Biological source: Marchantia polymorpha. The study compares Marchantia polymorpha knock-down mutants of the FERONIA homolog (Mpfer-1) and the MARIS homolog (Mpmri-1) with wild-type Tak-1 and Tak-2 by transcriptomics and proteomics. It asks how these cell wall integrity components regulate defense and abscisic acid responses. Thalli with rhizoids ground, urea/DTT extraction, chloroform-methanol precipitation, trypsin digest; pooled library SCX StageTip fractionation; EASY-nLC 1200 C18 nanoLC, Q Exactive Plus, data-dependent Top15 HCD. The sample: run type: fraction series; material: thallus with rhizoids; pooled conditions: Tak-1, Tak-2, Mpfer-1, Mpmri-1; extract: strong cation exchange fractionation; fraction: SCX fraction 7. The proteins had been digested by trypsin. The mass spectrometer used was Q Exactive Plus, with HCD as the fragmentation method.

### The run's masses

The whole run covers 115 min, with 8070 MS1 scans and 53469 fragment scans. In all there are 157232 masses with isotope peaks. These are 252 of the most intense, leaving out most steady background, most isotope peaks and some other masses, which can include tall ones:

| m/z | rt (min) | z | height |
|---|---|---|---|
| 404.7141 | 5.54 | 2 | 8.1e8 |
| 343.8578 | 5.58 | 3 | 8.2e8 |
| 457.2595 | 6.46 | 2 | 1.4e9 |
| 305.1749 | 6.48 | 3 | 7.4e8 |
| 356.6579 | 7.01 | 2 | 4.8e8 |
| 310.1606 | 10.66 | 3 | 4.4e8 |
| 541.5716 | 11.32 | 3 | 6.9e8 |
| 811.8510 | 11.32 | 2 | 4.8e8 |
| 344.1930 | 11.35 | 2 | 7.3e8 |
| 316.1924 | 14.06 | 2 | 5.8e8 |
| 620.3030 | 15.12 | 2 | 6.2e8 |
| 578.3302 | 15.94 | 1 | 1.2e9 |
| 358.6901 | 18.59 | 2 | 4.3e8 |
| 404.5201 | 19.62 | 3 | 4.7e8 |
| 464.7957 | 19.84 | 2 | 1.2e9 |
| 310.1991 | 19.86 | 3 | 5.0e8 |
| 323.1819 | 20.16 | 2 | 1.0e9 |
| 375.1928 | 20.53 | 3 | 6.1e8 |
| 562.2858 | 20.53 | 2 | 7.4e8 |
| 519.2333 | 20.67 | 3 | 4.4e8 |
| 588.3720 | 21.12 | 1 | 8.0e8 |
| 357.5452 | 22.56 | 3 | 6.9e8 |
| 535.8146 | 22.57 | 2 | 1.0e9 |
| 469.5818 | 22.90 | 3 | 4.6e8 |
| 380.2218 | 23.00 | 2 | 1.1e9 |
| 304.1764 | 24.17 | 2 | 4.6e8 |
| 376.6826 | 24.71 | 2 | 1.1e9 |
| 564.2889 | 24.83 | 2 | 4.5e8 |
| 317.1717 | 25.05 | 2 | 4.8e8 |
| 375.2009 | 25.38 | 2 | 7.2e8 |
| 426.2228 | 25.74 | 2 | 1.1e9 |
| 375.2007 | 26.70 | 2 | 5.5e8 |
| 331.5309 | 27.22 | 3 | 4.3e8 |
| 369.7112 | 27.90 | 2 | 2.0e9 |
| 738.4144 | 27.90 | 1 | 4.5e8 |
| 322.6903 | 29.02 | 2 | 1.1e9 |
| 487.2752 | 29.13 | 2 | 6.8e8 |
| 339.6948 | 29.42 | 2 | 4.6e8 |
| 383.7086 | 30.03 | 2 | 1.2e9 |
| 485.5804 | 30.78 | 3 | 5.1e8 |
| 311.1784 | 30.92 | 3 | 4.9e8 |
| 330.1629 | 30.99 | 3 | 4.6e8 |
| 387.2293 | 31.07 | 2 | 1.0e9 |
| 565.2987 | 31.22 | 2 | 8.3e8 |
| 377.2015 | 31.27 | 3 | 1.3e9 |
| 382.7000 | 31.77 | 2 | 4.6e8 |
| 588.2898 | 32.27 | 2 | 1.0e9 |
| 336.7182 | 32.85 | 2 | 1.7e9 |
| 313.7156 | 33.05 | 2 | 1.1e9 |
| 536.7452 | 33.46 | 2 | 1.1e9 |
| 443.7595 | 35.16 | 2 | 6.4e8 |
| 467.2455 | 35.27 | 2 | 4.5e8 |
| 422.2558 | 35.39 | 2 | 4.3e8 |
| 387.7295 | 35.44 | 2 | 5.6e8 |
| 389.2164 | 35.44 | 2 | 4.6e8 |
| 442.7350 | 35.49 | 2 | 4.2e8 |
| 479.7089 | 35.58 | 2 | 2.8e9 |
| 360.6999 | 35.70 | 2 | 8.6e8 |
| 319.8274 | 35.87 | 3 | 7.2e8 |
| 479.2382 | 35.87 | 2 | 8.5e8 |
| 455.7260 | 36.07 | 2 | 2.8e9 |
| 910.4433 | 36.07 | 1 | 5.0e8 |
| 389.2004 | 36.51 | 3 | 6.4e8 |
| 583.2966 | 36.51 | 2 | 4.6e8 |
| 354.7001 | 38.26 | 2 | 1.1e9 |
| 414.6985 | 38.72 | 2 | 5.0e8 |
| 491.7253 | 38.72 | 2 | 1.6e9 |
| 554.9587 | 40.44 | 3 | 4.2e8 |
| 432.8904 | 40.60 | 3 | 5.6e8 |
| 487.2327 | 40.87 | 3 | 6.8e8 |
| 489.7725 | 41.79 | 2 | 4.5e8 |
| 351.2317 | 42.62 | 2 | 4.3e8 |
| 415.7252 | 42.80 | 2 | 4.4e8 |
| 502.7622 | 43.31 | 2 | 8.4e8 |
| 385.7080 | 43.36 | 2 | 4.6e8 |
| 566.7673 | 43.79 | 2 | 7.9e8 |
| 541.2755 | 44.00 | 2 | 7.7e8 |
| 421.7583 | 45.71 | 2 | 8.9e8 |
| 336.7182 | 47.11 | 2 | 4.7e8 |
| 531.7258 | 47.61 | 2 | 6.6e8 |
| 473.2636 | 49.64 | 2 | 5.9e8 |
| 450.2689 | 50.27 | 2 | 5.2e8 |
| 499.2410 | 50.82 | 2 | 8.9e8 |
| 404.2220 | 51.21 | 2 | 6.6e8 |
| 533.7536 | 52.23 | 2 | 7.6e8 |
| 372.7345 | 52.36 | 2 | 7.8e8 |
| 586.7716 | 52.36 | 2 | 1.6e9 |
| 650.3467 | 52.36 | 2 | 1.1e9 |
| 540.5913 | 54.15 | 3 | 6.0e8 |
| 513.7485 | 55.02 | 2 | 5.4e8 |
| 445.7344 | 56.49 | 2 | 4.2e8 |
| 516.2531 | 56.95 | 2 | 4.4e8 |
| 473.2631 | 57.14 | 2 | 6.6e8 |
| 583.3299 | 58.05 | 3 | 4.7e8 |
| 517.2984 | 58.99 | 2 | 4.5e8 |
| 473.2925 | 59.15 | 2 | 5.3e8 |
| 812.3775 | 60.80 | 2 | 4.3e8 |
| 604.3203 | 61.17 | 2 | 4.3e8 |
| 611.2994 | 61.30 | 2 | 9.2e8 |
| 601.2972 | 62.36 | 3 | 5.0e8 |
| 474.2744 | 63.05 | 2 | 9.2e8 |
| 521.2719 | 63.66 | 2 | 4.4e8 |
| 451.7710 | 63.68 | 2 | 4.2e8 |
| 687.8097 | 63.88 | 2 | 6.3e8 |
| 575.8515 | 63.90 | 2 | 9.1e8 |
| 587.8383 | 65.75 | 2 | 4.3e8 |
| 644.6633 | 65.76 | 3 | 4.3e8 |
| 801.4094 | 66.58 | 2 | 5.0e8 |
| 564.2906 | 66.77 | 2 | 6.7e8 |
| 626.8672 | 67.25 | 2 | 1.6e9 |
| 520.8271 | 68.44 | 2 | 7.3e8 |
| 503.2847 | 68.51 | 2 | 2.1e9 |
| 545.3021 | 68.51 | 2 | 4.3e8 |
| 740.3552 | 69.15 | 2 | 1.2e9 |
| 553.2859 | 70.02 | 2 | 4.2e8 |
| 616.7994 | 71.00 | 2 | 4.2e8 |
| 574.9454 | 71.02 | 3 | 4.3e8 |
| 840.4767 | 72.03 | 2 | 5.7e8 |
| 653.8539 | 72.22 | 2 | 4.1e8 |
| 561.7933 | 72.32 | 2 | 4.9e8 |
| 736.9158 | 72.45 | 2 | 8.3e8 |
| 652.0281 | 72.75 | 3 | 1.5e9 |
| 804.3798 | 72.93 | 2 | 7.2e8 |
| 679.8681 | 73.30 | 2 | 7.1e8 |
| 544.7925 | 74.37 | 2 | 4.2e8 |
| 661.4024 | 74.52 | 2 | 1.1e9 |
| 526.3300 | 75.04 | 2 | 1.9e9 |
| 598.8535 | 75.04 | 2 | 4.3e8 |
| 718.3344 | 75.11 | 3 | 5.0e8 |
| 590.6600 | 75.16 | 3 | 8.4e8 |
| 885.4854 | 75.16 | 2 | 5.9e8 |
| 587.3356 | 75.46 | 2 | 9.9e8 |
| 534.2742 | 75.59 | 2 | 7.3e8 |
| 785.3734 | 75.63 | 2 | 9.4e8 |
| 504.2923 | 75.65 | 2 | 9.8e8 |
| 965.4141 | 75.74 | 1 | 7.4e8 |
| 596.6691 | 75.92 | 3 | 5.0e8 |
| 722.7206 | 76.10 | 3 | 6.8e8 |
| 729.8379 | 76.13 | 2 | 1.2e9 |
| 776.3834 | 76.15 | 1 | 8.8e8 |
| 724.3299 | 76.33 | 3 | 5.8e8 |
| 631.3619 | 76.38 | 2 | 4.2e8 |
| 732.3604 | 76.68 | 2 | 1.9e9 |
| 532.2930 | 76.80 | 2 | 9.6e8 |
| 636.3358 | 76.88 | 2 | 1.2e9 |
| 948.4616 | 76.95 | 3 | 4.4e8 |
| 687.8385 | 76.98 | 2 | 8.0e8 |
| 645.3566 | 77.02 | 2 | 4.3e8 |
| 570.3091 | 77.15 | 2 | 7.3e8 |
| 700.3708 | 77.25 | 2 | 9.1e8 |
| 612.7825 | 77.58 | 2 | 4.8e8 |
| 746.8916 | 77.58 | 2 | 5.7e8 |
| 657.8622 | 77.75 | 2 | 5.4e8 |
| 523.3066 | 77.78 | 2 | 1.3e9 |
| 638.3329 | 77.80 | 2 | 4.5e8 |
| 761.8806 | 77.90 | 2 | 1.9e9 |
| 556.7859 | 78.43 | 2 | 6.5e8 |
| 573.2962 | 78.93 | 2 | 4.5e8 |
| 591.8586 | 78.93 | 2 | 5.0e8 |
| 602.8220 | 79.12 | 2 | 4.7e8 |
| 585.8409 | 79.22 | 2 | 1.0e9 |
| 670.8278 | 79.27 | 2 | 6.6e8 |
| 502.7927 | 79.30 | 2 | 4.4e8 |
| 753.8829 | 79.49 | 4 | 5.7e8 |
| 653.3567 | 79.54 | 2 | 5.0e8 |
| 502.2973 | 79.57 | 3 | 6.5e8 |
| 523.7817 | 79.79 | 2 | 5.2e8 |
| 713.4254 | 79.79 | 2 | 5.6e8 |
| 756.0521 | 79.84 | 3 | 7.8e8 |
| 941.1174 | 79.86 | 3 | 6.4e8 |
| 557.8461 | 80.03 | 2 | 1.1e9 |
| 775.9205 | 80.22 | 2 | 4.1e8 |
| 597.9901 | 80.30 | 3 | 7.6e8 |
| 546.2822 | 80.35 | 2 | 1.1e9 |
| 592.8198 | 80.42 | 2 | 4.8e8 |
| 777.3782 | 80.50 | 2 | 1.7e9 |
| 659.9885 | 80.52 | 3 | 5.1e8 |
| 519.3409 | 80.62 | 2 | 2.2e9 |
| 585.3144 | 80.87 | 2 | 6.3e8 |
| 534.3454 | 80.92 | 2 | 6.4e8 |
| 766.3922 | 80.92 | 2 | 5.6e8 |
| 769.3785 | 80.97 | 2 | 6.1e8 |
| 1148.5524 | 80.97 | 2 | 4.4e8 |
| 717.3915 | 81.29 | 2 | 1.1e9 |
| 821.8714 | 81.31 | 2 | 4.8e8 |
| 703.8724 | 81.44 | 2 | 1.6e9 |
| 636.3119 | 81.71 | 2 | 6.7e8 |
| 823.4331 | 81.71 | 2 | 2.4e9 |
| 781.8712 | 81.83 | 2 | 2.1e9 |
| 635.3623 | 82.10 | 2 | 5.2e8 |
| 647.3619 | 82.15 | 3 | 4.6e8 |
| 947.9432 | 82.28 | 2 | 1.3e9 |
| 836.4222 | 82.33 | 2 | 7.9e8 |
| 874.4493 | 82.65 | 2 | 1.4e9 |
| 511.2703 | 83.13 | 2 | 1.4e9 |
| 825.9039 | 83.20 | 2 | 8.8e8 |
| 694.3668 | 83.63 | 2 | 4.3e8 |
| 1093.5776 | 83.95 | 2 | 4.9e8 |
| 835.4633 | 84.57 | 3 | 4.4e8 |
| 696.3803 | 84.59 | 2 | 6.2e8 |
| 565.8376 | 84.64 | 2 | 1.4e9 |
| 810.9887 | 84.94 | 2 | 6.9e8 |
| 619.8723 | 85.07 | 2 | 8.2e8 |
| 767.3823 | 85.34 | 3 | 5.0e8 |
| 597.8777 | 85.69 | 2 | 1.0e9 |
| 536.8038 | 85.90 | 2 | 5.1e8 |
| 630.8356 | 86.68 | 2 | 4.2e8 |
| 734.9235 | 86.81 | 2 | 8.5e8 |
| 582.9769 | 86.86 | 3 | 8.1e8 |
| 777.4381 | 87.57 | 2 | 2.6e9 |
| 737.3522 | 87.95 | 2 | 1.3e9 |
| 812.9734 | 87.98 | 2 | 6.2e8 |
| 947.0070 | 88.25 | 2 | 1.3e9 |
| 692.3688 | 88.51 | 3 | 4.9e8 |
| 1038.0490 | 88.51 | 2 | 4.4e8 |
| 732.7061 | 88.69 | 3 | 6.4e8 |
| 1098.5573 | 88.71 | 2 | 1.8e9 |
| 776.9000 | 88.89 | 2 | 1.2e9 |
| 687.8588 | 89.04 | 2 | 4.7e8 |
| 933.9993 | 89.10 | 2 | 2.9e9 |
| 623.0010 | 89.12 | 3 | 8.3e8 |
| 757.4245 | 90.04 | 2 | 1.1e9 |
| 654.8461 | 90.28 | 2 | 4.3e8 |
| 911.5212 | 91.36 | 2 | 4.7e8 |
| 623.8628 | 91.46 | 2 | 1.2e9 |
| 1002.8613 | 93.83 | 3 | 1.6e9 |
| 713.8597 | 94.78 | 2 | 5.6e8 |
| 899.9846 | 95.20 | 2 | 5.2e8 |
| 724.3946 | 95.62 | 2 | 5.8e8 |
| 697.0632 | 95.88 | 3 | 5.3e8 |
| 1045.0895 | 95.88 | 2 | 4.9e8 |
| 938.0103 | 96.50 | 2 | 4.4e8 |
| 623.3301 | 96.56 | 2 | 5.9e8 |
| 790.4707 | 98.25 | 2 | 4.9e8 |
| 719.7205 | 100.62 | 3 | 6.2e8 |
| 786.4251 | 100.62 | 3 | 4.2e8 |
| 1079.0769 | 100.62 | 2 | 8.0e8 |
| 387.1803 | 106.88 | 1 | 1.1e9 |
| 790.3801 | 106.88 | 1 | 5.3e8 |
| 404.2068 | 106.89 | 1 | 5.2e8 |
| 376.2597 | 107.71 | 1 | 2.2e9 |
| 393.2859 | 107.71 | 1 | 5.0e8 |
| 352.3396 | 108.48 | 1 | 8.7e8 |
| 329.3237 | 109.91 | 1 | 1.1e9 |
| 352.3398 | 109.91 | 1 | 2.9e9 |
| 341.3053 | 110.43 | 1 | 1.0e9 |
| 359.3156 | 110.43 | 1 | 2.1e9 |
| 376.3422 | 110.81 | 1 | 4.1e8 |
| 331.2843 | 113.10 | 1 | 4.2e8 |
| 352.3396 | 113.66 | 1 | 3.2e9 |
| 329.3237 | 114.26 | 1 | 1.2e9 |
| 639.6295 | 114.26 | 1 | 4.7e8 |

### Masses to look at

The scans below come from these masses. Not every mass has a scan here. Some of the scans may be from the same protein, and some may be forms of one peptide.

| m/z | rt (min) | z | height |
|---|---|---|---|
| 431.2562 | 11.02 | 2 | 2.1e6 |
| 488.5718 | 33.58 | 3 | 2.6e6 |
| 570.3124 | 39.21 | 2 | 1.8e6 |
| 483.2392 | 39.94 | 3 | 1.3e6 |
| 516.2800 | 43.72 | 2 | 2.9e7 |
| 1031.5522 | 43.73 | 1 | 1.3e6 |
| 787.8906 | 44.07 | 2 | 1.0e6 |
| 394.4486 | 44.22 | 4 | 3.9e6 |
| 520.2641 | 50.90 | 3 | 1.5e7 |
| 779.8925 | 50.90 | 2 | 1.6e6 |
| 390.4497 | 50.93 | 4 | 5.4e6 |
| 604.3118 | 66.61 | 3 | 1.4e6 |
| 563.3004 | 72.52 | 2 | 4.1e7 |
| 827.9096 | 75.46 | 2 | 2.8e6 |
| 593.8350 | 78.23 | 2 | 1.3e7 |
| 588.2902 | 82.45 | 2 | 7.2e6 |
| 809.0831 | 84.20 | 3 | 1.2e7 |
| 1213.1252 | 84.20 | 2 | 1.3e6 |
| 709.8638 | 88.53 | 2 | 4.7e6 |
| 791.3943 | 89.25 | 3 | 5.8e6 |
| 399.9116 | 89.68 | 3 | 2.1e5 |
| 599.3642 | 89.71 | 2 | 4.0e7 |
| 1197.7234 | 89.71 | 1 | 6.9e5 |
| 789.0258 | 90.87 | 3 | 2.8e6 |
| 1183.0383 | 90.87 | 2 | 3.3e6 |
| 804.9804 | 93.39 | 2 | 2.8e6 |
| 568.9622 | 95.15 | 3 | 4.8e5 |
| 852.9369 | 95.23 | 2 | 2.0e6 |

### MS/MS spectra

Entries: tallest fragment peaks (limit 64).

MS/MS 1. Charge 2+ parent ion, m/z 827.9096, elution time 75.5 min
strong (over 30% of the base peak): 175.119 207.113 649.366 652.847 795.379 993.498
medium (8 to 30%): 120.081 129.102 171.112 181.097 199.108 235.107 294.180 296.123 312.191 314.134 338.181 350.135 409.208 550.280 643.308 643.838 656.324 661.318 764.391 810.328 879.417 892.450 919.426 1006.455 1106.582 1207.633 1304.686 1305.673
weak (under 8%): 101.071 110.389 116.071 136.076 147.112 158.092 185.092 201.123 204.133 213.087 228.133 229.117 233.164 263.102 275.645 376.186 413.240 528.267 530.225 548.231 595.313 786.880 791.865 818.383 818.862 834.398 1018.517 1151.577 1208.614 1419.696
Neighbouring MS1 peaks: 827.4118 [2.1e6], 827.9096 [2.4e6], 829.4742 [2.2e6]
Best match: SFDPTITQDPTIYR isolated at M+1 (prob. 99%)
Source protein: Cyanate hydratase (CYN, A0A176VHU2)
Fragment ions: imm. Q 101.071 | imm. F 120.081 | imm. Y 136.076 | y1-NH3 158.092 | internal-PT-CO 171.112 | y1 175.119 | internal-PT-H2O 181.097 | internal-DP-CO 185.092 | internal-PT 199.108 | a2 207.113 | internal-DP 213.087 | b2 235.107 | internal-FD 263.102 | internal-PTI-H2O 294.180 | internal-DPT-H2O 296.123 | internal-PTI 312.191 | internal-DPT 314.134 | y2 338.181 | b3 350.135 | internal-PTIT 413.240 | b5-H2O 530.225 | b5 548.231 | y10-H2O++ 595.313 | b6-H2O 643.308 | y11-H2O++ 643.838 | y5 649.366 | y11++ 652.847 | internal-PTITQD 656.324 | b6 661.318 | y6 764.391 | y7 892.450 | y8 993.498 | y9 1106.582 | y10 1207.633 | y11 1304.686

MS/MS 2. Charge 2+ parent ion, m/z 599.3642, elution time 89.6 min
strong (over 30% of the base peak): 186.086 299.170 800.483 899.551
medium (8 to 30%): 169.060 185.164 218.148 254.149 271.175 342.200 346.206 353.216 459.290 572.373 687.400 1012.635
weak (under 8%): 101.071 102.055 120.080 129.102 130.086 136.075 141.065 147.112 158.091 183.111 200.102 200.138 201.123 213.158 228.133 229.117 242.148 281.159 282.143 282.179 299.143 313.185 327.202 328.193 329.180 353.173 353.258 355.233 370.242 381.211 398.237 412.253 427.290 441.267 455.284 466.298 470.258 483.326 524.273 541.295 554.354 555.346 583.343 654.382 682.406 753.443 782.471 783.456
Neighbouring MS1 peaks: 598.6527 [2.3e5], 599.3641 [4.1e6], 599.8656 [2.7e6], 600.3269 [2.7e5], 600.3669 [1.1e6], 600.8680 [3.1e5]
Best match: ANLVLDLLQAK (prob. 99%)
Source protein: Cyanate hydratase (CYN, A0A176VHU2)
Fragment ions: imm. Q 101.071 | y1-H2O 129.102 | y1-NH3 130.086 | y1 147.112 | a2 158.091 | b2-NH3 169.060 | internal-LV-CO 185.164 | b2 186.086 | internal-QA 200.102 | y2-H2O 200.138 | y2-NH3 201.123 | internal-LV 213.158 | y2 218.148 | internal-NL 228.133 | internal-LD 229.117 | internal-LQ 242.148 | a3 271.175 | b3-H2O 281.159 | b3-NH3 282.143 | b3 299.170 | internal-LQA 313.185 | internal-NLV 327.202 | y3-H2O 328.193 | y3-NH3 329.180 | internal-LDL 342.200 | y3 346.206 | internal-LLQ 355.233 | a4 370.242 | b4-NH3 381.211 | b4 398.237 | internal-LVLD 441.267 | internal-LDLL 455.284 | y4 459.290 | internal-DLLQ 470.258 | y5-NH3 555.346 | y5 572.373 | y6 687.400 | y7-H2O 782.471 | y7-NH3 783.456 | y7 800.483 | y8 899.551 | y9 1012.635

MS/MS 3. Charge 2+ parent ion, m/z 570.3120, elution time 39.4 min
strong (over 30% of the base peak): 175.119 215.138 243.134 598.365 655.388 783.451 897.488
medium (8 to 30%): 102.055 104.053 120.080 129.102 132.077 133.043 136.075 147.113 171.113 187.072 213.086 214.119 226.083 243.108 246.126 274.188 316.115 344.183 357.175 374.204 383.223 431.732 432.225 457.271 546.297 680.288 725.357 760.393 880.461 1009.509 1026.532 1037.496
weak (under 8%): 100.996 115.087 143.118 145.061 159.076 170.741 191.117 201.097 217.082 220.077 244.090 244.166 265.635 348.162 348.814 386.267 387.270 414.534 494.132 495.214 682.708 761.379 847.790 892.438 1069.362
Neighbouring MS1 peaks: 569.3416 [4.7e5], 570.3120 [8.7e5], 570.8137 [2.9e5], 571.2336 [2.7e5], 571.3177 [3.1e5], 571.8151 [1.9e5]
Best match: LENQGPNLVR (prob. 99%)
Source protein: Serine/threonine-protein phosphatase 2A activator (Mp_3g15010, A0AAF6B0Y4)
Fragment ions: imm. E 102.055 | y1 175.119 | a2 215.138 | internal-EN-H2O 226.083 | internal-NQ 243.108 | b2 243.134 | internal-EN 244.090 | y2 274.188 | b3 357.175 | y3 387.270 | y5 598.365 | y6 655.388 | y7 783.451 | y8-NH3 880.461 | y8 897.488 | y9-NH3 1009.509 | y9 1026.532

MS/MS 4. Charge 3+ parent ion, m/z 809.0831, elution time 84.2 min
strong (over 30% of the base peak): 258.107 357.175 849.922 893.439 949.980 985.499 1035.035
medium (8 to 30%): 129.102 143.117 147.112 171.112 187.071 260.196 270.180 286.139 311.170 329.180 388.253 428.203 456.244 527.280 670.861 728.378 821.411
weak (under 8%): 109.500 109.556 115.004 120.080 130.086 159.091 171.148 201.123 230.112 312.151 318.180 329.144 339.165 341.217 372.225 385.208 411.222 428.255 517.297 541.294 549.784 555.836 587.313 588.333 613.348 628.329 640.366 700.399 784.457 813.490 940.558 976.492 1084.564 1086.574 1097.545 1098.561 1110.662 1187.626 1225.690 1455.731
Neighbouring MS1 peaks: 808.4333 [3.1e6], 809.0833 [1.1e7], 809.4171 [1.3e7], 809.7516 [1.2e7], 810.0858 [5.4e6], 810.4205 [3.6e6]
Best match: ADAVVALSGWDDDAVRPVAEGALK (prob. 99%)
Source protein: CS domain-containing protein (AXG93_1440s1080, A0A176W3G8)
Fragment ions: y1-H2O 129.102 | y1-NH3 130.086 | internal-AV-CO 143.117 | y1 147.112 | imm. W 159.091 | internal-AV 171.112 | b2 187.071 | internal-LS 201.123 | a3 230.112 | b3 258.107 | y2 260.196 | internal-AVV 270.180 | internal-DAV 286.139 | internal-AEGA 329.144 | a4 329.180 | b4-H2O 339.165 | internal-AVVA 341.217 | b4 357.175 | internal-DAVV 385.208 | y4 388.253 | b5 456.244 | y5 517.297 | b6 527.280 | y11++ 555.836 | y6 588.333 | y12++ 613.348 | b7 640.366 | y13++ 670.861 | y14++ 728.378 | y8 784.457 | y16++ 849.922 | y17++ 893.439 | y9 940.558 | y18++ 949.980 | y19-H2O++ 976.492 | y19++ 985.499 | y20++ 1035.035 | y21++ 1084.564 | y11 1110.662 | y12 1225.690 | y14 1455.731

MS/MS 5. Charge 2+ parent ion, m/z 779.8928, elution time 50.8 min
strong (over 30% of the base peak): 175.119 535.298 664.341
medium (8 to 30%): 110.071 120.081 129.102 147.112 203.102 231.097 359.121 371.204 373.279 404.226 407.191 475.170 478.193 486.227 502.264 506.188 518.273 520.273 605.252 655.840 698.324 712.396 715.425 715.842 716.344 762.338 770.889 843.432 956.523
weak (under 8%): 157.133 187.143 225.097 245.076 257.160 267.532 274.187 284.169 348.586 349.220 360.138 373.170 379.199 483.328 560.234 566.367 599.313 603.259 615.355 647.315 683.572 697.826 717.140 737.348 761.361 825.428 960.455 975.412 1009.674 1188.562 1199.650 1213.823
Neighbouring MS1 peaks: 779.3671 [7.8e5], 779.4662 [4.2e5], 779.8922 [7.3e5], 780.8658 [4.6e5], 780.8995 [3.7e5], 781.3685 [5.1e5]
Best match: TEEDKIMLLDSHK (prob. 99%)
Source protein: Proteasome subunit beta (AXG93_402s1200, A0A176WC47)
Fragment ions: imm. H 110.071 | y1-H2O 129.102 | y1 147.112 | a2 203.102 | b2 231.097 | y2 284.169 | b3 360.138 | y3 371.204 | internal-EDK 373.170 | b4 475.170 | y4 486.227 | y5 599.313 | b5 603.259 | y11-H2O++ 655.840 | b12-H2O++ 697.826 | b6-H2O 698.324 | y6 712.396 | b6 716.344 | precursor-H2O++ 770.889 | y7-H2O 825.428 | y7 843.432 | y8 956.523 | b8 960.455 | b10 1188.562 | y10 1199.650

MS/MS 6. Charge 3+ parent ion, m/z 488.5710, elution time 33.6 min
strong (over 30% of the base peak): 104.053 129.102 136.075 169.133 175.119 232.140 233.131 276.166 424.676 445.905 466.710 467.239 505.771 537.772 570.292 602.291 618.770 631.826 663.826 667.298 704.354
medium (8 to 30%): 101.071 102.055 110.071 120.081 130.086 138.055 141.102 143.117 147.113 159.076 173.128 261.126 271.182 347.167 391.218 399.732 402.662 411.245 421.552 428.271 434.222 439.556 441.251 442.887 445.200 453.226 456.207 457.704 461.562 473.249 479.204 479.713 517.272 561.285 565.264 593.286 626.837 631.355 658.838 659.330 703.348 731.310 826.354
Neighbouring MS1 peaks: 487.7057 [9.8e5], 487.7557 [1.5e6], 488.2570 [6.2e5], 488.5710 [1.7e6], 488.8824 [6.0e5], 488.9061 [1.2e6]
Best match: M[Oxidation]LEEM[Oxidation]QEIPRR (prob. 99%)
Source protein: Cyanate hydratase (CYN, A0A176VHU2)
Fragment ions: imm. Q 101.071 | imm. E 102.055 | imm. M 104.053 | y1 175.119 | a2 233.131 | b2 261.126 | y4++ 271.182 | y6-NH3++ 391.218 | y6++ 399.732 | y3-NH3 411.245 | y3 428.271 | y10+++ 439.556 | y7-CH4SO++ 441.251 | precursor-CH4SO+++ 467.239 | y7++ 473.249 | y8-CH4SO++ 505.771 | y8++ 537.772 | y9-CH4SO++ 570.292 | y9-H2O++ 593.286 | y9++ 602.291 | y10-CH4SO++ 626.837 | y10++ 658.838

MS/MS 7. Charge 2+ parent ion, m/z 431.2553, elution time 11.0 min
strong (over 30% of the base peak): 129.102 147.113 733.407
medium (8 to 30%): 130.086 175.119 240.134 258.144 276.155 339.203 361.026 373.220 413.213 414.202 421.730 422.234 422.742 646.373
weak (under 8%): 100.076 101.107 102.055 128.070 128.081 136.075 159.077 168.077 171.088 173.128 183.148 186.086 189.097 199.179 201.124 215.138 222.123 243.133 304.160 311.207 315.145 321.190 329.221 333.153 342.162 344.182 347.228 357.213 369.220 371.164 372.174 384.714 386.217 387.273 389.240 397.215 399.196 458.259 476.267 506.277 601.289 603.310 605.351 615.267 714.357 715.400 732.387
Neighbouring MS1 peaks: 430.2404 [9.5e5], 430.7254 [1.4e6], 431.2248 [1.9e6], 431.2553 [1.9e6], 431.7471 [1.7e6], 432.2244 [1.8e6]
Best match: KSAVESLK (prob. 99%)
Source protein: Cyanate hydratase (CYN, A0A176VHU2)
Fragment ions: a1 101.107 | imm. E 102.055 | y1-H2O 129.102 | y1-NH3 130.086 | y1 147.113 | b5++ 258.144 | y3-H2O 329.221 | y3 347.228 | precursor-NH3++ 422.742 | y4-H2O 458.259 | y4 476.267 | y6 646.373 | b7 715.400 | y7 733.407

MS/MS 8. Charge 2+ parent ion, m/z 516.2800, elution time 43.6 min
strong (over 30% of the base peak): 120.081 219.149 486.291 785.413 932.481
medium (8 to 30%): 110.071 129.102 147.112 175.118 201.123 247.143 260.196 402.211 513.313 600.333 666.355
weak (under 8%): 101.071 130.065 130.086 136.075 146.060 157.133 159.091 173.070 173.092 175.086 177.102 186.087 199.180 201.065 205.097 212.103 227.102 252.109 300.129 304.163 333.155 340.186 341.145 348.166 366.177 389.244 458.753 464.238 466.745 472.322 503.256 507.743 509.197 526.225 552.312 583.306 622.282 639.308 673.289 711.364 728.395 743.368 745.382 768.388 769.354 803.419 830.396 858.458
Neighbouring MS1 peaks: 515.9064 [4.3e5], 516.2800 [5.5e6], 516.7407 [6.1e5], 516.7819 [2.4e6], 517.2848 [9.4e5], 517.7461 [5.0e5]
Best match: VFGQNPELK (prob. 99%)
Source protein: beta-ketoacyl-[acyl-carrier-protein] synthase I (Mp_6g02510, A0AAF6BMT1)
Fragment ions: imm. Q 101.071 | imm. F 120.081 | y1-H2O 129.102 | y1-NH3 130.086 | y1 147.112 | internal-FG-CO 177.102 | internal-GQ 186.087 | internal-FG 205.097 | internal-NP 212.103 | a2 219.149 | internal-PE 227.102 | b2 247.143 | y2 260.196 | internal-GQN 300.129 | b3 304.163 | internal-FGQ 333.155 | internal-PEL 340.186 | internal-NPE 341.145 | y8++ 466.745 | y4 486.291 | y5-NH3 583.306 | y5 600.333 | y6-NH3 711.364 | y6 728.395 | y7-NH3 768.388 | y7 785.413 | y8 932.481

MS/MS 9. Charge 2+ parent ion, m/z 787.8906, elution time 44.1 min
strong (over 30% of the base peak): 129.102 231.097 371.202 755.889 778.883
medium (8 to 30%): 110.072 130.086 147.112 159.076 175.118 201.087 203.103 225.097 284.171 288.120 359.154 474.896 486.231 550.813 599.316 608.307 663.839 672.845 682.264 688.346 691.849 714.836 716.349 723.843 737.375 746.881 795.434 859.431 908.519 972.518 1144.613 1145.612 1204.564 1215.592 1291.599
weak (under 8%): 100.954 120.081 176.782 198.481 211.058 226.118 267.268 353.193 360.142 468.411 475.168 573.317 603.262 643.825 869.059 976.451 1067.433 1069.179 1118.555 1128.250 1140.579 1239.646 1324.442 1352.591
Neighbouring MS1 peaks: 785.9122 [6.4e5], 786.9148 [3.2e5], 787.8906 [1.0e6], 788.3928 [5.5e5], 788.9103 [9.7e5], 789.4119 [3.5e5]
Compared with scan 5, this peptide measures about 16.00 Da heavier. The peaks in common include that scan's b4, b5, b6, y1, y2, y3, y4 and y5. Moved by the same mass: that scan's b8 to 976.451, b10 to 1204.564, y7 to 859.431, y8 to 972.518.
Best match: TEEDKIM[Oxidation]LLDSHK (prob. 99%)
Source protein: Proteasome subunit beta (AXG93_402s1200, A0A176WC47)
Fragment ions: imm. H 110.072 | y1-H2O 129.102 | y1-NH3 130.086 | y1 147.112 | a2 203.103 | internal-SH 225.097 | b2 231.097 | y2 284.171 | y3-H2O 353.193 | b3 360.142 | y3 371.202 | b4 475.168 | y4 486.231 | y9++ 550.813 | y5 599.316 | b5 603.262 | y11-H2O++ 663.839 | y11++ 672.845 | b12++ 714.836 | b6 716.349 | y12++ 737.375 | precursor-CH4SO++ 755.889 | precursor-H2O++ 778.883 | y7-CH4SO 795.434 | y7 859.431 | y8-CH4SO 908.519 | y8 972.518 | b8 976.451 | b10-CH4SO 1140.579 | b10 1204.564 | b11 1291.599
Likely co-fragmented peptide: TGEAPSETLHQEFK, 2+, precursor 787.38. Ions: b2 159.076 | b3 288.120 | b4 359.154 | y5 688.346 | y9 1118.555 | y10 1215.592

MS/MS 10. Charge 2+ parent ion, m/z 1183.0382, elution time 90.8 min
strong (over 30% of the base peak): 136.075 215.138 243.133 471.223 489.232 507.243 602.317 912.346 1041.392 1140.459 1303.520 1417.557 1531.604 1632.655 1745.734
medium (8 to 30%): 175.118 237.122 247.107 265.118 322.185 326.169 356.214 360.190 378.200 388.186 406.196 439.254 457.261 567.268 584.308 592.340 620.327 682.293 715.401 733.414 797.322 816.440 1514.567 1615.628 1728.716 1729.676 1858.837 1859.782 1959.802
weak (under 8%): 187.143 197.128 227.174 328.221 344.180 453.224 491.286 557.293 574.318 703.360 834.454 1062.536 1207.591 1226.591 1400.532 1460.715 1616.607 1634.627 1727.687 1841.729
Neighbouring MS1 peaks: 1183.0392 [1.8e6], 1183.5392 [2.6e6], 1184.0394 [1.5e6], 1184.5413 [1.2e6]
Best match: EIYTLLTNNYVEDDDNMFR (prob. 99%)
Source protein: Glycylpeptide N-tetradecanoyltransferase (AXG93_1774s1220, A0A176W3D7)
Fragment ions: imm. Y 136.075 | y1 175.118 | a2 215.138 | internal-LL 227.174 | internal-YT-CO 237.122 | b2 243.133 | internal-YT-H2O 247.107 | internal-YT 265.118 | y2 322.185 | internal-TLL 328.221 | a3 378.200 | b3-H2O 388.186 | b3 406.196 | y3 453.224 | b4-H2O 489.232 | internal-IYTL 491.286 | b4 507.243 | y4 567.268 | b5-H2O 602.317 | b5 620.327 | y5 682.293 | b6-H2O 715.401 | b6 733.414 | y6 797.322 | b7-H2O 816.440 | b7 834.454 | y7 912.346 | y8 1041.392 | b9 1062.536 | y9 1140.459 | b10-H2O 1207.591 | y10 1303.520 | y11-NH3 1400.532 | y11 1417.557 | y12-NH3 1514.567 | y12 1531.604 | y13-NH3 1615.628 | y13 1632.655 | y14-NH3 1728.716 | y14 1745.734 | y15 1858.837

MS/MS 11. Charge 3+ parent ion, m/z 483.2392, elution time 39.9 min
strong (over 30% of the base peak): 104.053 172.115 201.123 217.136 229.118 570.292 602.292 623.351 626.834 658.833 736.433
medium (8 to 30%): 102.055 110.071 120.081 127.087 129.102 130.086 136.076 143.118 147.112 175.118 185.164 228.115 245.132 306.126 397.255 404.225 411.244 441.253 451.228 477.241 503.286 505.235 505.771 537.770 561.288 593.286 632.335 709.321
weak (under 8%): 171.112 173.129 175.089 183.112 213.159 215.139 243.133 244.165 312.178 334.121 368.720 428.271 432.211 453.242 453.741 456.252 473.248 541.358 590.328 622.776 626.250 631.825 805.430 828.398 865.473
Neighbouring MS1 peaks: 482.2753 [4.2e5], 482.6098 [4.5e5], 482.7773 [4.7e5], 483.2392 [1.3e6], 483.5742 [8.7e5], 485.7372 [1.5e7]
Against scan 6, this peptide measures about 16.00 Da lighter. Recurring here: scan 6's y1, y3, y7++, y8++, y9++ and y10++. Moved by the same mass: that scan's b2 to 245.132.
Best match: MLEEM[Oxidation]QEIPRR (prob. 99%)
Source protein: Cyanate hydratase (CYN, A0A176VHU2)
Fragment ions: imm. E 102.055 | imm. M 104.053 | y1 175.118 | a2 217.136 | b2 245.132 | y3-NH3 411.244 | y3 428.271 | y7-CH4SO++ 441.253 | y7++ 473.248 | y8-CH4SO++ 505.771 | y8++ 537.770 | y4 541.358 | y9-CH4SO++ 570.292 | y9-H2O++ 593.286 | y9++ 602.292 | y10-CH4SO++ 626.834 | y10++ 658.833

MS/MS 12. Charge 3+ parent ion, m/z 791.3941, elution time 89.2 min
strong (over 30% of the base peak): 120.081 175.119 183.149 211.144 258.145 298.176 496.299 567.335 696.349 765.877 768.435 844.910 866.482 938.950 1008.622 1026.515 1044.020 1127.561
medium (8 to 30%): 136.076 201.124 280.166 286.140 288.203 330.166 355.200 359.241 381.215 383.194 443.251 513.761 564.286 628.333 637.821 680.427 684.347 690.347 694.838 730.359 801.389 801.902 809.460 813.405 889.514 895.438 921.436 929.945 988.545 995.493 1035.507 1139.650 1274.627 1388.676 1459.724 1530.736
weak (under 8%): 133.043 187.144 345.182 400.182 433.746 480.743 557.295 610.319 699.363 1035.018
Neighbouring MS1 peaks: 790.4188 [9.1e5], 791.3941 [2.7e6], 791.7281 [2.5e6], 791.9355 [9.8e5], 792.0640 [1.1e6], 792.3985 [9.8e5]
Best match: N[Deamidated]GIPLSTSAAANFTC[Carbamidomethyl]GELAHALR (prob. 95%)
Source protein: Proteasome subunit beta (AXG93_402s1200, A0A176WC47)
Fragment ions: imm. F 120.081 | imm. C(cam) 133.043 | y1 175.119 | internal-IP-CO 183.149 | internal-LS 201.124 | internal-IP 211.144 | a3 258.145 | internal-PLS-H2O 280.166 | b3 286.140 | y2 288.203 | internal-PLS 298.176 | a4 355.200 | y3 359.241 | b4 383.194 | y8++ 433.746 | y4 496.299 | y9++ 513.761 | internal-PLSTSA 557.295 | y10++ 564.286 | y5 567.335 | y11++ 637.821 | y6 680.427 | b7 684.347 | y12++ 694.838 | y20+++ 696.349 | y13++ 730.359 | y14++ 765.877 | y15++ 801.389 | y7 809.460 | y16++ 844.910 | y8 866.482 | y17++ 895.438 | y18-H2O++ 929.945 | y18++ 938.950 | y19++ 995.493 | y9 1026.515 | y20-H2O++ 1035.018 | y20-NH3++ 1035.507 | y20++ 1044.020 | y10 1127.561 | y11 1274.627 | y12 1388.676 | y13 1459.724 | y14 1530.736

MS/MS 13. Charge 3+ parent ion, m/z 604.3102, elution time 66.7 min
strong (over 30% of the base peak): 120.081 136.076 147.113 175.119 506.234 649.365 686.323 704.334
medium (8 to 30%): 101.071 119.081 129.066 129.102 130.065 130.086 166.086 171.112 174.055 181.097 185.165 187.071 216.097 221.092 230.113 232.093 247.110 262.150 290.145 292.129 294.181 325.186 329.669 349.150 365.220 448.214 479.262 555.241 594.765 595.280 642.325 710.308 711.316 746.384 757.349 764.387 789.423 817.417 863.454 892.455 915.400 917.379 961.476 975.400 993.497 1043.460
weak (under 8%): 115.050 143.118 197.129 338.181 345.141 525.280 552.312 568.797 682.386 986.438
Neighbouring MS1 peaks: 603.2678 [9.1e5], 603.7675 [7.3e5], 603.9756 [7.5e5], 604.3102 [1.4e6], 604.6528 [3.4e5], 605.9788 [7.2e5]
Best match: RSFDPTITQDPTIYR isolated at M+1 (prob. 99%)
Source protein: Cyanate hydratase (CYN, A0A176VHU2)
Fragment ions: imm. Q 101.071 | imm. F 120.081 | imm. Y 136.076 | y1 175.119 | internal-TQ 230.113 | y5++ 325.186 | y2 338.181 | internal-TQD 345.141 | b4 506.234 | y4 552.312 | y5 649.365 | b6-H2O 686.323 | b6 704.334 | y6-H2O 746.384 | y6 764.387 | a7 789.423 | b7 817.417 | y7 892.455 | y8 993.497

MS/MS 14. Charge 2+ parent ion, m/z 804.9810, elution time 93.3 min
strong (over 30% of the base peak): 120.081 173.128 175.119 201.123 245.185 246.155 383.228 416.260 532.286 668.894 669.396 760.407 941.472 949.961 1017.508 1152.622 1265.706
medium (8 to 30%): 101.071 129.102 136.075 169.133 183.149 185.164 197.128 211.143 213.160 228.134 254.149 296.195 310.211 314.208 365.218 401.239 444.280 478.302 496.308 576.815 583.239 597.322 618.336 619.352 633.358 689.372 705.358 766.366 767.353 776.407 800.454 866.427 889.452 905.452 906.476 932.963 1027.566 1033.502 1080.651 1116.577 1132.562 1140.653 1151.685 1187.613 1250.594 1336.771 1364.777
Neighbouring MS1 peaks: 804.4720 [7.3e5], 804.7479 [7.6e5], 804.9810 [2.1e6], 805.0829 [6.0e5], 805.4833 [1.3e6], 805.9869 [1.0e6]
Best match: LKGQLEPSELGLVLL (prob. 90%)
Source protein: Glycylpeptide N-tetradecanoyltransferase (AXG93_1774s1220, A0A176W3D7)
Fragment ions: imm. Q 101.071 | y2 245.185 | b11++ 576.815 | b12++ 633.358 | b6 669.396 | b11 1152.622 | b12 1265.706 | b13 1364.777

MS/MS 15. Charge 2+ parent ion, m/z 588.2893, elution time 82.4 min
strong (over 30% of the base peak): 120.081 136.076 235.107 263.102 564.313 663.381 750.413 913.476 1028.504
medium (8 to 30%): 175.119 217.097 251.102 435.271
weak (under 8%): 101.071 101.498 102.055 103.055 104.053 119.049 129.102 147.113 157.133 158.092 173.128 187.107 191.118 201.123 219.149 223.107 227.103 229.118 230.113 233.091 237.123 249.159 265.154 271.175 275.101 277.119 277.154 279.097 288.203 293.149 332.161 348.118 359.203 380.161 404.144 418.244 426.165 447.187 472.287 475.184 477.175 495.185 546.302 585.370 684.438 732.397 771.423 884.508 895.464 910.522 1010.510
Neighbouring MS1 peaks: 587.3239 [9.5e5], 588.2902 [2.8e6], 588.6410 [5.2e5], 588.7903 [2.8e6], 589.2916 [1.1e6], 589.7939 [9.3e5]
Best match: FDYSVEFLR (prob. 99%)
Source protein: Glycylpeptide N-tetradecanoyltransferase (AXG93_1774s1220, A0A176W3D7)
Fragment ions: imm. E 102.055 | imm. F 120.081 | imm. Y 136.076 | y1-NH3 158.092 | y1 175.119 | internal-SV 187.107 | internal-VE-CO 201.123 | internal-YS-CO 223.107 | internal-VE 229.118 | internal-YS-H2O 233.091 | a2 235.107 | internal-YS 251.102 | b2 263.102 | y2-NH3 271.175 | internal-EF 277.119 | internal-DY 279.097 | y2 288.203 | y3-NH3 418.244 | b3 426.165 | y3 435.271 | b4-H2O 495.185 | y4-H2O 546.302 | y4 564.313 | y5 663.381 | y6-H2O 732.397 | y6 750.413 | y7-H2O 895.464 | y7 913.476 | y8 1028.504

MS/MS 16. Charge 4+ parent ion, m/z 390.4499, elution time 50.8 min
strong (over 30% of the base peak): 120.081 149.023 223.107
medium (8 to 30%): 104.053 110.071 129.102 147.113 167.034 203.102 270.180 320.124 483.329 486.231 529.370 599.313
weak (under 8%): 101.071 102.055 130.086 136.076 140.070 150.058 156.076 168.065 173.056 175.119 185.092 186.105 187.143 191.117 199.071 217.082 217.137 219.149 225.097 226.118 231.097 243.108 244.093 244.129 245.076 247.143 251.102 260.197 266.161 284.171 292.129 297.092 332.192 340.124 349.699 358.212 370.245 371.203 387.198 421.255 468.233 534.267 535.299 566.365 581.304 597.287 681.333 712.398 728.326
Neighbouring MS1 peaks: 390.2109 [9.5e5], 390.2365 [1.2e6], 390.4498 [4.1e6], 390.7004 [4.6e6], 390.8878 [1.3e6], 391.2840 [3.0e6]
The same neutral mass as scan 5, at another charge and at about the same time. The peaks in common include that scan's b2, y1, y2, y3, y4, y5 and y6.
Best match: TEEDKIMLLDSHK (prob. 99%)
Source protein: Proteasome subunit beta (AXG93_402s1200, A0A176WC47)
Fragment ions: imm. E 102.055 | imm. M 104.053 | imm. H 110.071 | y1-H2O 129.102 | y1-NH3 130.086 | y1 147.113 | y3++ 186.105 | a2 203.102 | b2 231.097 | y2-H2O 266.161 | y2 284.171 | y3 371.203 | y4 486.231 | y5-H2O 581.304 | y5 599.313 | y6 712.398

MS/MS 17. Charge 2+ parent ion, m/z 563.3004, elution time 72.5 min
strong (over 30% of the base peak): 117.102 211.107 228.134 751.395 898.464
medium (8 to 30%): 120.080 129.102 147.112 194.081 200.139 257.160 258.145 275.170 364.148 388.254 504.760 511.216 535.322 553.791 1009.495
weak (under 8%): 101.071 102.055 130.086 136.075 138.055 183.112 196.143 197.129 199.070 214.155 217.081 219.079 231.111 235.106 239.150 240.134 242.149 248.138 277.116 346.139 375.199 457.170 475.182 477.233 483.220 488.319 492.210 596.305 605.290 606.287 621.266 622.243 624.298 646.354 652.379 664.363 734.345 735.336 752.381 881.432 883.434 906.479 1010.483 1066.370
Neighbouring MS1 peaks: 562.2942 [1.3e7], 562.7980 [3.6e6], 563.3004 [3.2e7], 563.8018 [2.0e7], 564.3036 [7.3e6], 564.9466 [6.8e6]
Best match: VQFSEFIQK (prob. 99%)
Source protein: Proteasome subunit beta (AXG93_402s1200, A0A176WC47)
Fragment ions: imm. Q 101.071 | imm. E 102.055 | imm. F 120.080 | y1-H2O 129.102 | y1-NH3 130.086 | y1 147.112 | internal-SE-H2O 199.070 | a2 200.139 | b2-NH3 211.107 | internal-IQ-CO 214.155 | internal-SE 217.081 | b2 228.134 | internal-FS 235.106 | internal-IQ 242.149 | y2-H2O 257.160 | y2-NH3 258.145 | y2 275.170 | internal-EF 277.116 | internal-FSE-H2O 346.139 | internal-FSE 364.148 | b3 375.199 | y3 388.254 | internal-SEFI 477.233 | internal-QFSE 492.210 | y8-H2O++ 504.760 | internal-FSEF 511.216 | y4 535.322 | y5-H2O 646.354 | y5 664.363 | y6 751.395 | y7-NH3 881.432 | y7 898.464 | y8-NH3 1009.495

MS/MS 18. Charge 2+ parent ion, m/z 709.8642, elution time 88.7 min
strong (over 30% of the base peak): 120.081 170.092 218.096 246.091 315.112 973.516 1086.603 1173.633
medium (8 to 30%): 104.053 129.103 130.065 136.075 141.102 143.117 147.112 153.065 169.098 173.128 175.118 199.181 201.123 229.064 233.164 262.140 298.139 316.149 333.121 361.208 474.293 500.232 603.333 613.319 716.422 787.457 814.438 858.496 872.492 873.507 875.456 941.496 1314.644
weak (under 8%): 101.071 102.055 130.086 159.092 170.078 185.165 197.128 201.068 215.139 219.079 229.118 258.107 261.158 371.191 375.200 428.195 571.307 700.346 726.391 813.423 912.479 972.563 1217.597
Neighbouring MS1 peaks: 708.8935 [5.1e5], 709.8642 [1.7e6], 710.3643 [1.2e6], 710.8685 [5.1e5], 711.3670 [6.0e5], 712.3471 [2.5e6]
Best match: NMSLDAALELVDK (prob. 99%)
Source protein: Proteasome subunit beta (AXG93_402s1200, A0A176WC47)
Fragment ions: imm. E 102.055 | imm. M 104.053 | y1-H2O 129.103 | y1-NH3 130.086 | y1 147.112 | internal-SL-CO 173.128 | internal-MS-H2O 201.068 | internal-SL 201.123 | a2 218.096 | internal-MS 219.079 | b2-NH3 229.064 | internal-LD 229.118 | b2 246.091 | internal-DAA 258.107 | y2 262.140 | internal-SLD-H2O 298.139 | b3-H2O 315.112 | internal-SLD 316.149 | b3 333.121 | y3 361.208 | internal-LDAA 371.191 | b4-H2O 428.195 | y4 474.293 | y5 603.333 | y6 716.422 | y7 787.457 | y8 858.496 | y9 973.516 | y10 1086.603 | y11 1173.633

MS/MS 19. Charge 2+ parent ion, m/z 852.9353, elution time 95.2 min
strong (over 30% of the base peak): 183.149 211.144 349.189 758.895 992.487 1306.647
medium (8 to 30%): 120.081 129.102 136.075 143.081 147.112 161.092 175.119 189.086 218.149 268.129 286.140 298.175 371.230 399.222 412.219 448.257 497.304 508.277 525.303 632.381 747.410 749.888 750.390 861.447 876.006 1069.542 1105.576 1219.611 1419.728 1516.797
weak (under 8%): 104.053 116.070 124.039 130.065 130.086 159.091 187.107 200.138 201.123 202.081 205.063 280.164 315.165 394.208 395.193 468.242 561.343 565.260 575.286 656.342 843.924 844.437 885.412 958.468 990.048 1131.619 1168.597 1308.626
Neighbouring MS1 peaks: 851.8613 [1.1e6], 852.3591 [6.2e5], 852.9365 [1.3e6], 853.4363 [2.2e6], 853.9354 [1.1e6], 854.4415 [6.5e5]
Best match: STPLSNLMNDALVMAK (prob. 99%)
Source protein: Glycylpeptide N-tetradecanoyltransferase (AXG93_1774s1220, A0A176W3D7)
Fragment ions: imm. M 104.053 | y1-H2O 129.102 | y1-NH3 130.086 | y1 147.112 | a2 161.092 | internal-PL-CO 183.149 | b2 189.086 | y2-H2O 200.138 | y2-NH3 201.123 | internal-SN 202.081 | internal-PL 211.144 | y2 218.149 | b3-H2O 268.129 | internal-PLS-H2O 280.164 | b3 286.140 | internal-PLS 298.175 | internal-LSN 315.165 | y3 349.189 | a4 371.230 | b4 399.222 | internal-PLSN 412.219 | y4 448.257 | b5-H2O 468.242 | internal-PLSNL 525.303 | y5 561.343 | y6 632.381 | internal-PLSNLM 656.342 | y7 747.410 | y14-H2O++ 749.888 | y14-NH3++ 750.390 | y14++ 758.895 | precursor-H2O++ 843.924 | y8 861.447 | b9 958.468 | y9 992.487 | y10 1105.576 | y11 1219.611 | y12 1306.647 | y13 1419.728 | y14 1516.797

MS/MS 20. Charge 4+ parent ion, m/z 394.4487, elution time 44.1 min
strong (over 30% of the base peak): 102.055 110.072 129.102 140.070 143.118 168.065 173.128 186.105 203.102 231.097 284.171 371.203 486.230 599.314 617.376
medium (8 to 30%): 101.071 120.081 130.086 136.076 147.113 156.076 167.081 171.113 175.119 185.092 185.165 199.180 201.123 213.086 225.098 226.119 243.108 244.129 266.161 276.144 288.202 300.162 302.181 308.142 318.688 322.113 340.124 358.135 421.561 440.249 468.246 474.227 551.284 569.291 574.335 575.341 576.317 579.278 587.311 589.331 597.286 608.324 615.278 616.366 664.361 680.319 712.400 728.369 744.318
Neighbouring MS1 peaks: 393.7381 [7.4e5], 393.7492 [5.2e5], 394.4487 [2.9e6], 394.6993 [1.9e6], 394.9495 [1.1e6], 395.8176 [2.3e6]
Same neutral mass as scan 9, at another charge and at about the same time. The peaks in common include that scan's b2, y1, y2, y3, y4 and y5.
Best match: TEEDKIM[Oxidation]LLDSHK (prob. 99%)
Source protein: Proteasome subunit beta (AXG93_402s1200, A0A176WC47)
Fragment ions: imm. E 102.055 | imm. H 110.072 | y1-H2O 129.102 | y1-NH3 130.086 | y1 147.113 | y3++ 186.105 | a2 203.102 | b2-H2O 213.086 | b2 231.097 | y2-H2O 266.161 | y2 284.171 | y5++ 300.162 | internal-DSH-H2O 322.113 | internal-DSH 340.124 | y3 371.203 | y4 486.230 | y5 599.314 | y10++ 608.324 | y6 712.400

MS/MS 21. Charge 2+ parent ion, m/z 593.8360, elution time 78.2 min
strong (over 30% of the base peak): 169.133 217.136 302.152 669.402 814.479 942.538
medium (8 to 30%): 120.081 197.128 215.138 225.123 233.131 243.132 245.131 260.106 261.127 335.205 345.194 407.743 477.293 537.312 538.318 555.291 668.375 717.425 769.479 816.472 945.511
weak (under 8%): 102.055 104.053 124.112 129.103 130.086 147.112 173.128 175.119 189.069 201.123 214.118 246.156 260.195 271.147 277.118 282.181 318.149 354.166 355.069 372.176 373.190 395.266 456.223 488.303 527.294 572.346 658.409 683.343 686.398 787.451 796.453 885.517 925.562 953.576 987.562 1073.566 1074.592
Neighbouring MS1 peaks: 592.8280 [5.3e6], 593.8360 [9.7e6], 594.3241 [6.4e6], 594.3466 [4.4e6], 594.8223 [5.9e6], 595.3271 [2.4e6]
Best match: LMGAPPNFVIK (prob. 99%)
Source protein: Proteasome subunit beta (AXG93_402s1200, A0A176WC47)
Fragment ions: imm. M 104.053 | imm. F 120.081 | y1-H2O 129.103 | y1-NH3 130.086 | y1 147.112 | internal-MG 189.069 | a2 217.136 | b2 245.131 | internal-MGA 260.106 | y2 260.195 | b3 302.152 | a4 345.194 | b4 373.190 | y7++ 407.743 | internal-PPNF 456.223 | internal-PPNFV 555.291 | internal-PPNFVI 668.375 | y6 717.425 | y7 814.479 | y8 885.517 | y9 942.538
Likely co-fragmented peptide: EIEFPGQVLR, 2+, precursor 594.32. Ions: y1 175.119 | b2 243.132 | b3 372.176 | y5 572.346 | y6 669.402 | y7 816.472 | y8 945.511

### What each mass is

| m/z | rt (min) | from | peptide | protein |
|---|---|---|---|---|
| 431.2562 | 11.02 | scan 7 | KSAVESLK | CYN |
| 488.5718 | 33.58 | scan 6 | M[Oxidation]LEEM[Oxidation]QEIPRR | CYN |
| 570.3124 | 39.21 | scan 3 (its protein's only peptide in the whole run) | LENQGPNLVR | Serine/threonine-protein phosphatase 2A activator (A0AAF6B0Y4) (rests on one peptide) |
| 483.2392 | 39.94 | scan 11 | MLEEM[Oxidation]QEIPRR | CYN |
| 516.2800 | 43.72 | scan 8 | VFGQNPELK | beta-ketoacyl-[acyl-carrier-protein] synthase I (A0AAF6BMT1) |
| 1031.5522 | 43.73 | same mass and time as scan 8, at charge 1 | VFGQNPELK | beta-ketoacyl-[acyl-carrier-protein] synthase I (A0AAF6BMT1) |
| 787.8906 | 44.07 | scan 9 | TEEDKIM[Oxidation]LLDSHK | Proteasome subunit beta (A0A176WC47) |
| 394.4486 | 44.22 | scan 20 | TEEDKIM[Oxidation]LLDSHK | Proteasome subunit beta (A0A176WC47) |
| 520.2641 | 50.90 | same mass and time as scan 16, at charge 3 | TEEDKIMLLDSHK | Proteasome subunit beta (A0A176WC47) |
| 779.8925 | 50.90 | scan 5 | TEEDKIMLLDSHK | Proteasome subunit beta (A0A176WC47) |
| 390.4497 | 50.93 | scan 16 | TEEDKIMLLDSHK | Proteasome subunit beta (A0A176WC47) |
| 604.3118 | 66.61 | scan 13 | RSFDPTITQDPTIYR isolated at M+1 | CYN |
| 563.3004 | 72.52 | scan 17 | VQFSEFIQK | Proteasome subunit beta (A0A176WC47) |
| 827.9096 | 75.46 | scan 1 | SFDPTITQDPTIYR isolated at M+1 | CYN |
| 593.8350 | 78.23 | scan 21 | LMGAPPNFVIK | Proteasome subunit beta (A0A176WC47) |
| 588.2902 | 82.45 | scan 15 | FDYSVEFLR | Glycylpeptide N-tetradecanoyltransferase (A0A176W3D7) |
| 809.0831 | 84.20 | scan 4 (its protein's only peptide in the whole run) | ADAVVALSGWDDDAVRPVAEGALK | CS domain-containing protein (A0A176W3G8) (rests on one peptide) |
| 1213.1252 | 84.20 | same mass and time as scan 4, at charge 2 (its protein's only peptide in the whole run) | ADAVVALSGWDDDAVRPVAEGALK | CS domain-containing protein (A0A176W3G8) (rests on one peptide) |
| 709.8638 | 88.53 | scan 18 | NMSLDAALELVDK | Proteasome subunit beta (A0A176WC47) |
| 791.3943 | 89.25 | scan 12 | N[Deamidated]GIPLSTSAAANFTC[Carbamidomethyl]GELAHALR | Proteasome subunit beta (A0A176WC47) |
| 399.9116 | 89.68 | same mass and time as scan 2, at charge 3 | ANLVLDLLQAK | CYN |
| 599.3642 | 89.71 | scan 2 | ANLVLDLLQAK | CYN |
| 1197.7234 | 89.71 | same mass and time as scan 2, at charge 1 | ANLVLDLLQAK | CYN |
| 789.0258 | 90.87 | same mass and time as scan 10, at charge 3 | EIYTLLTNNYVEDDDNMFR | Glycylpeptide N-tetradecanoyltransferase (A0A176W3D7) |
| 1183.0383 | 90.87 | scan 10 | EIYTLLTNNYVEDDDNMFR | Glycylpeptide N-tetradecanoyltransferase (A0A176W3D7) |
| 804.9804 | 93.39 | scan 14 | LKGQLEPSELGLVLL | Glycylpeptide N-tetradecanoyltransferase (A0A176W3D7) |
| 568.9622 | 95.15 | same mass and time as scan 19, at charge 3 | STPLSNLMNDALVMAK | Glycylpeptide N-tetradecanoyltransferase (A0A176W3D7) |
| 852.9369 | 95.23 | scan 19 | STPLSNLMNDALVMAK | Glycylpeptide N-tetradecanoyltransferase (A0A176W3D7) |

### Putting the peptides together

- Scans 1, 2, 6, 7, 11 and 13: 5 peptides of Cyanate hydratase (CYN, A0A176VHU2). These scans cover residues 7-17, 50-57 and 67-91 of its 163 residues.
- Scans 5, 9, 12, 16, 17, 18, 20 and 21: 5 peptides of Proteasome subunit beta (AXG93_402s1200, A0A176WC47). These scans cover residues 30-42, 54-62, 71-93, 149-161 and 170-180 of its 219 residues.
- Scans 10, 14, 15 and 19: 4 peptides of Glycylpeptide N-tetradecanoyltransferase (AXG93_1774s1220, A0A176W3D7). These scans cover residues 224-251, 482-497 and 537-551 of its 551 residues.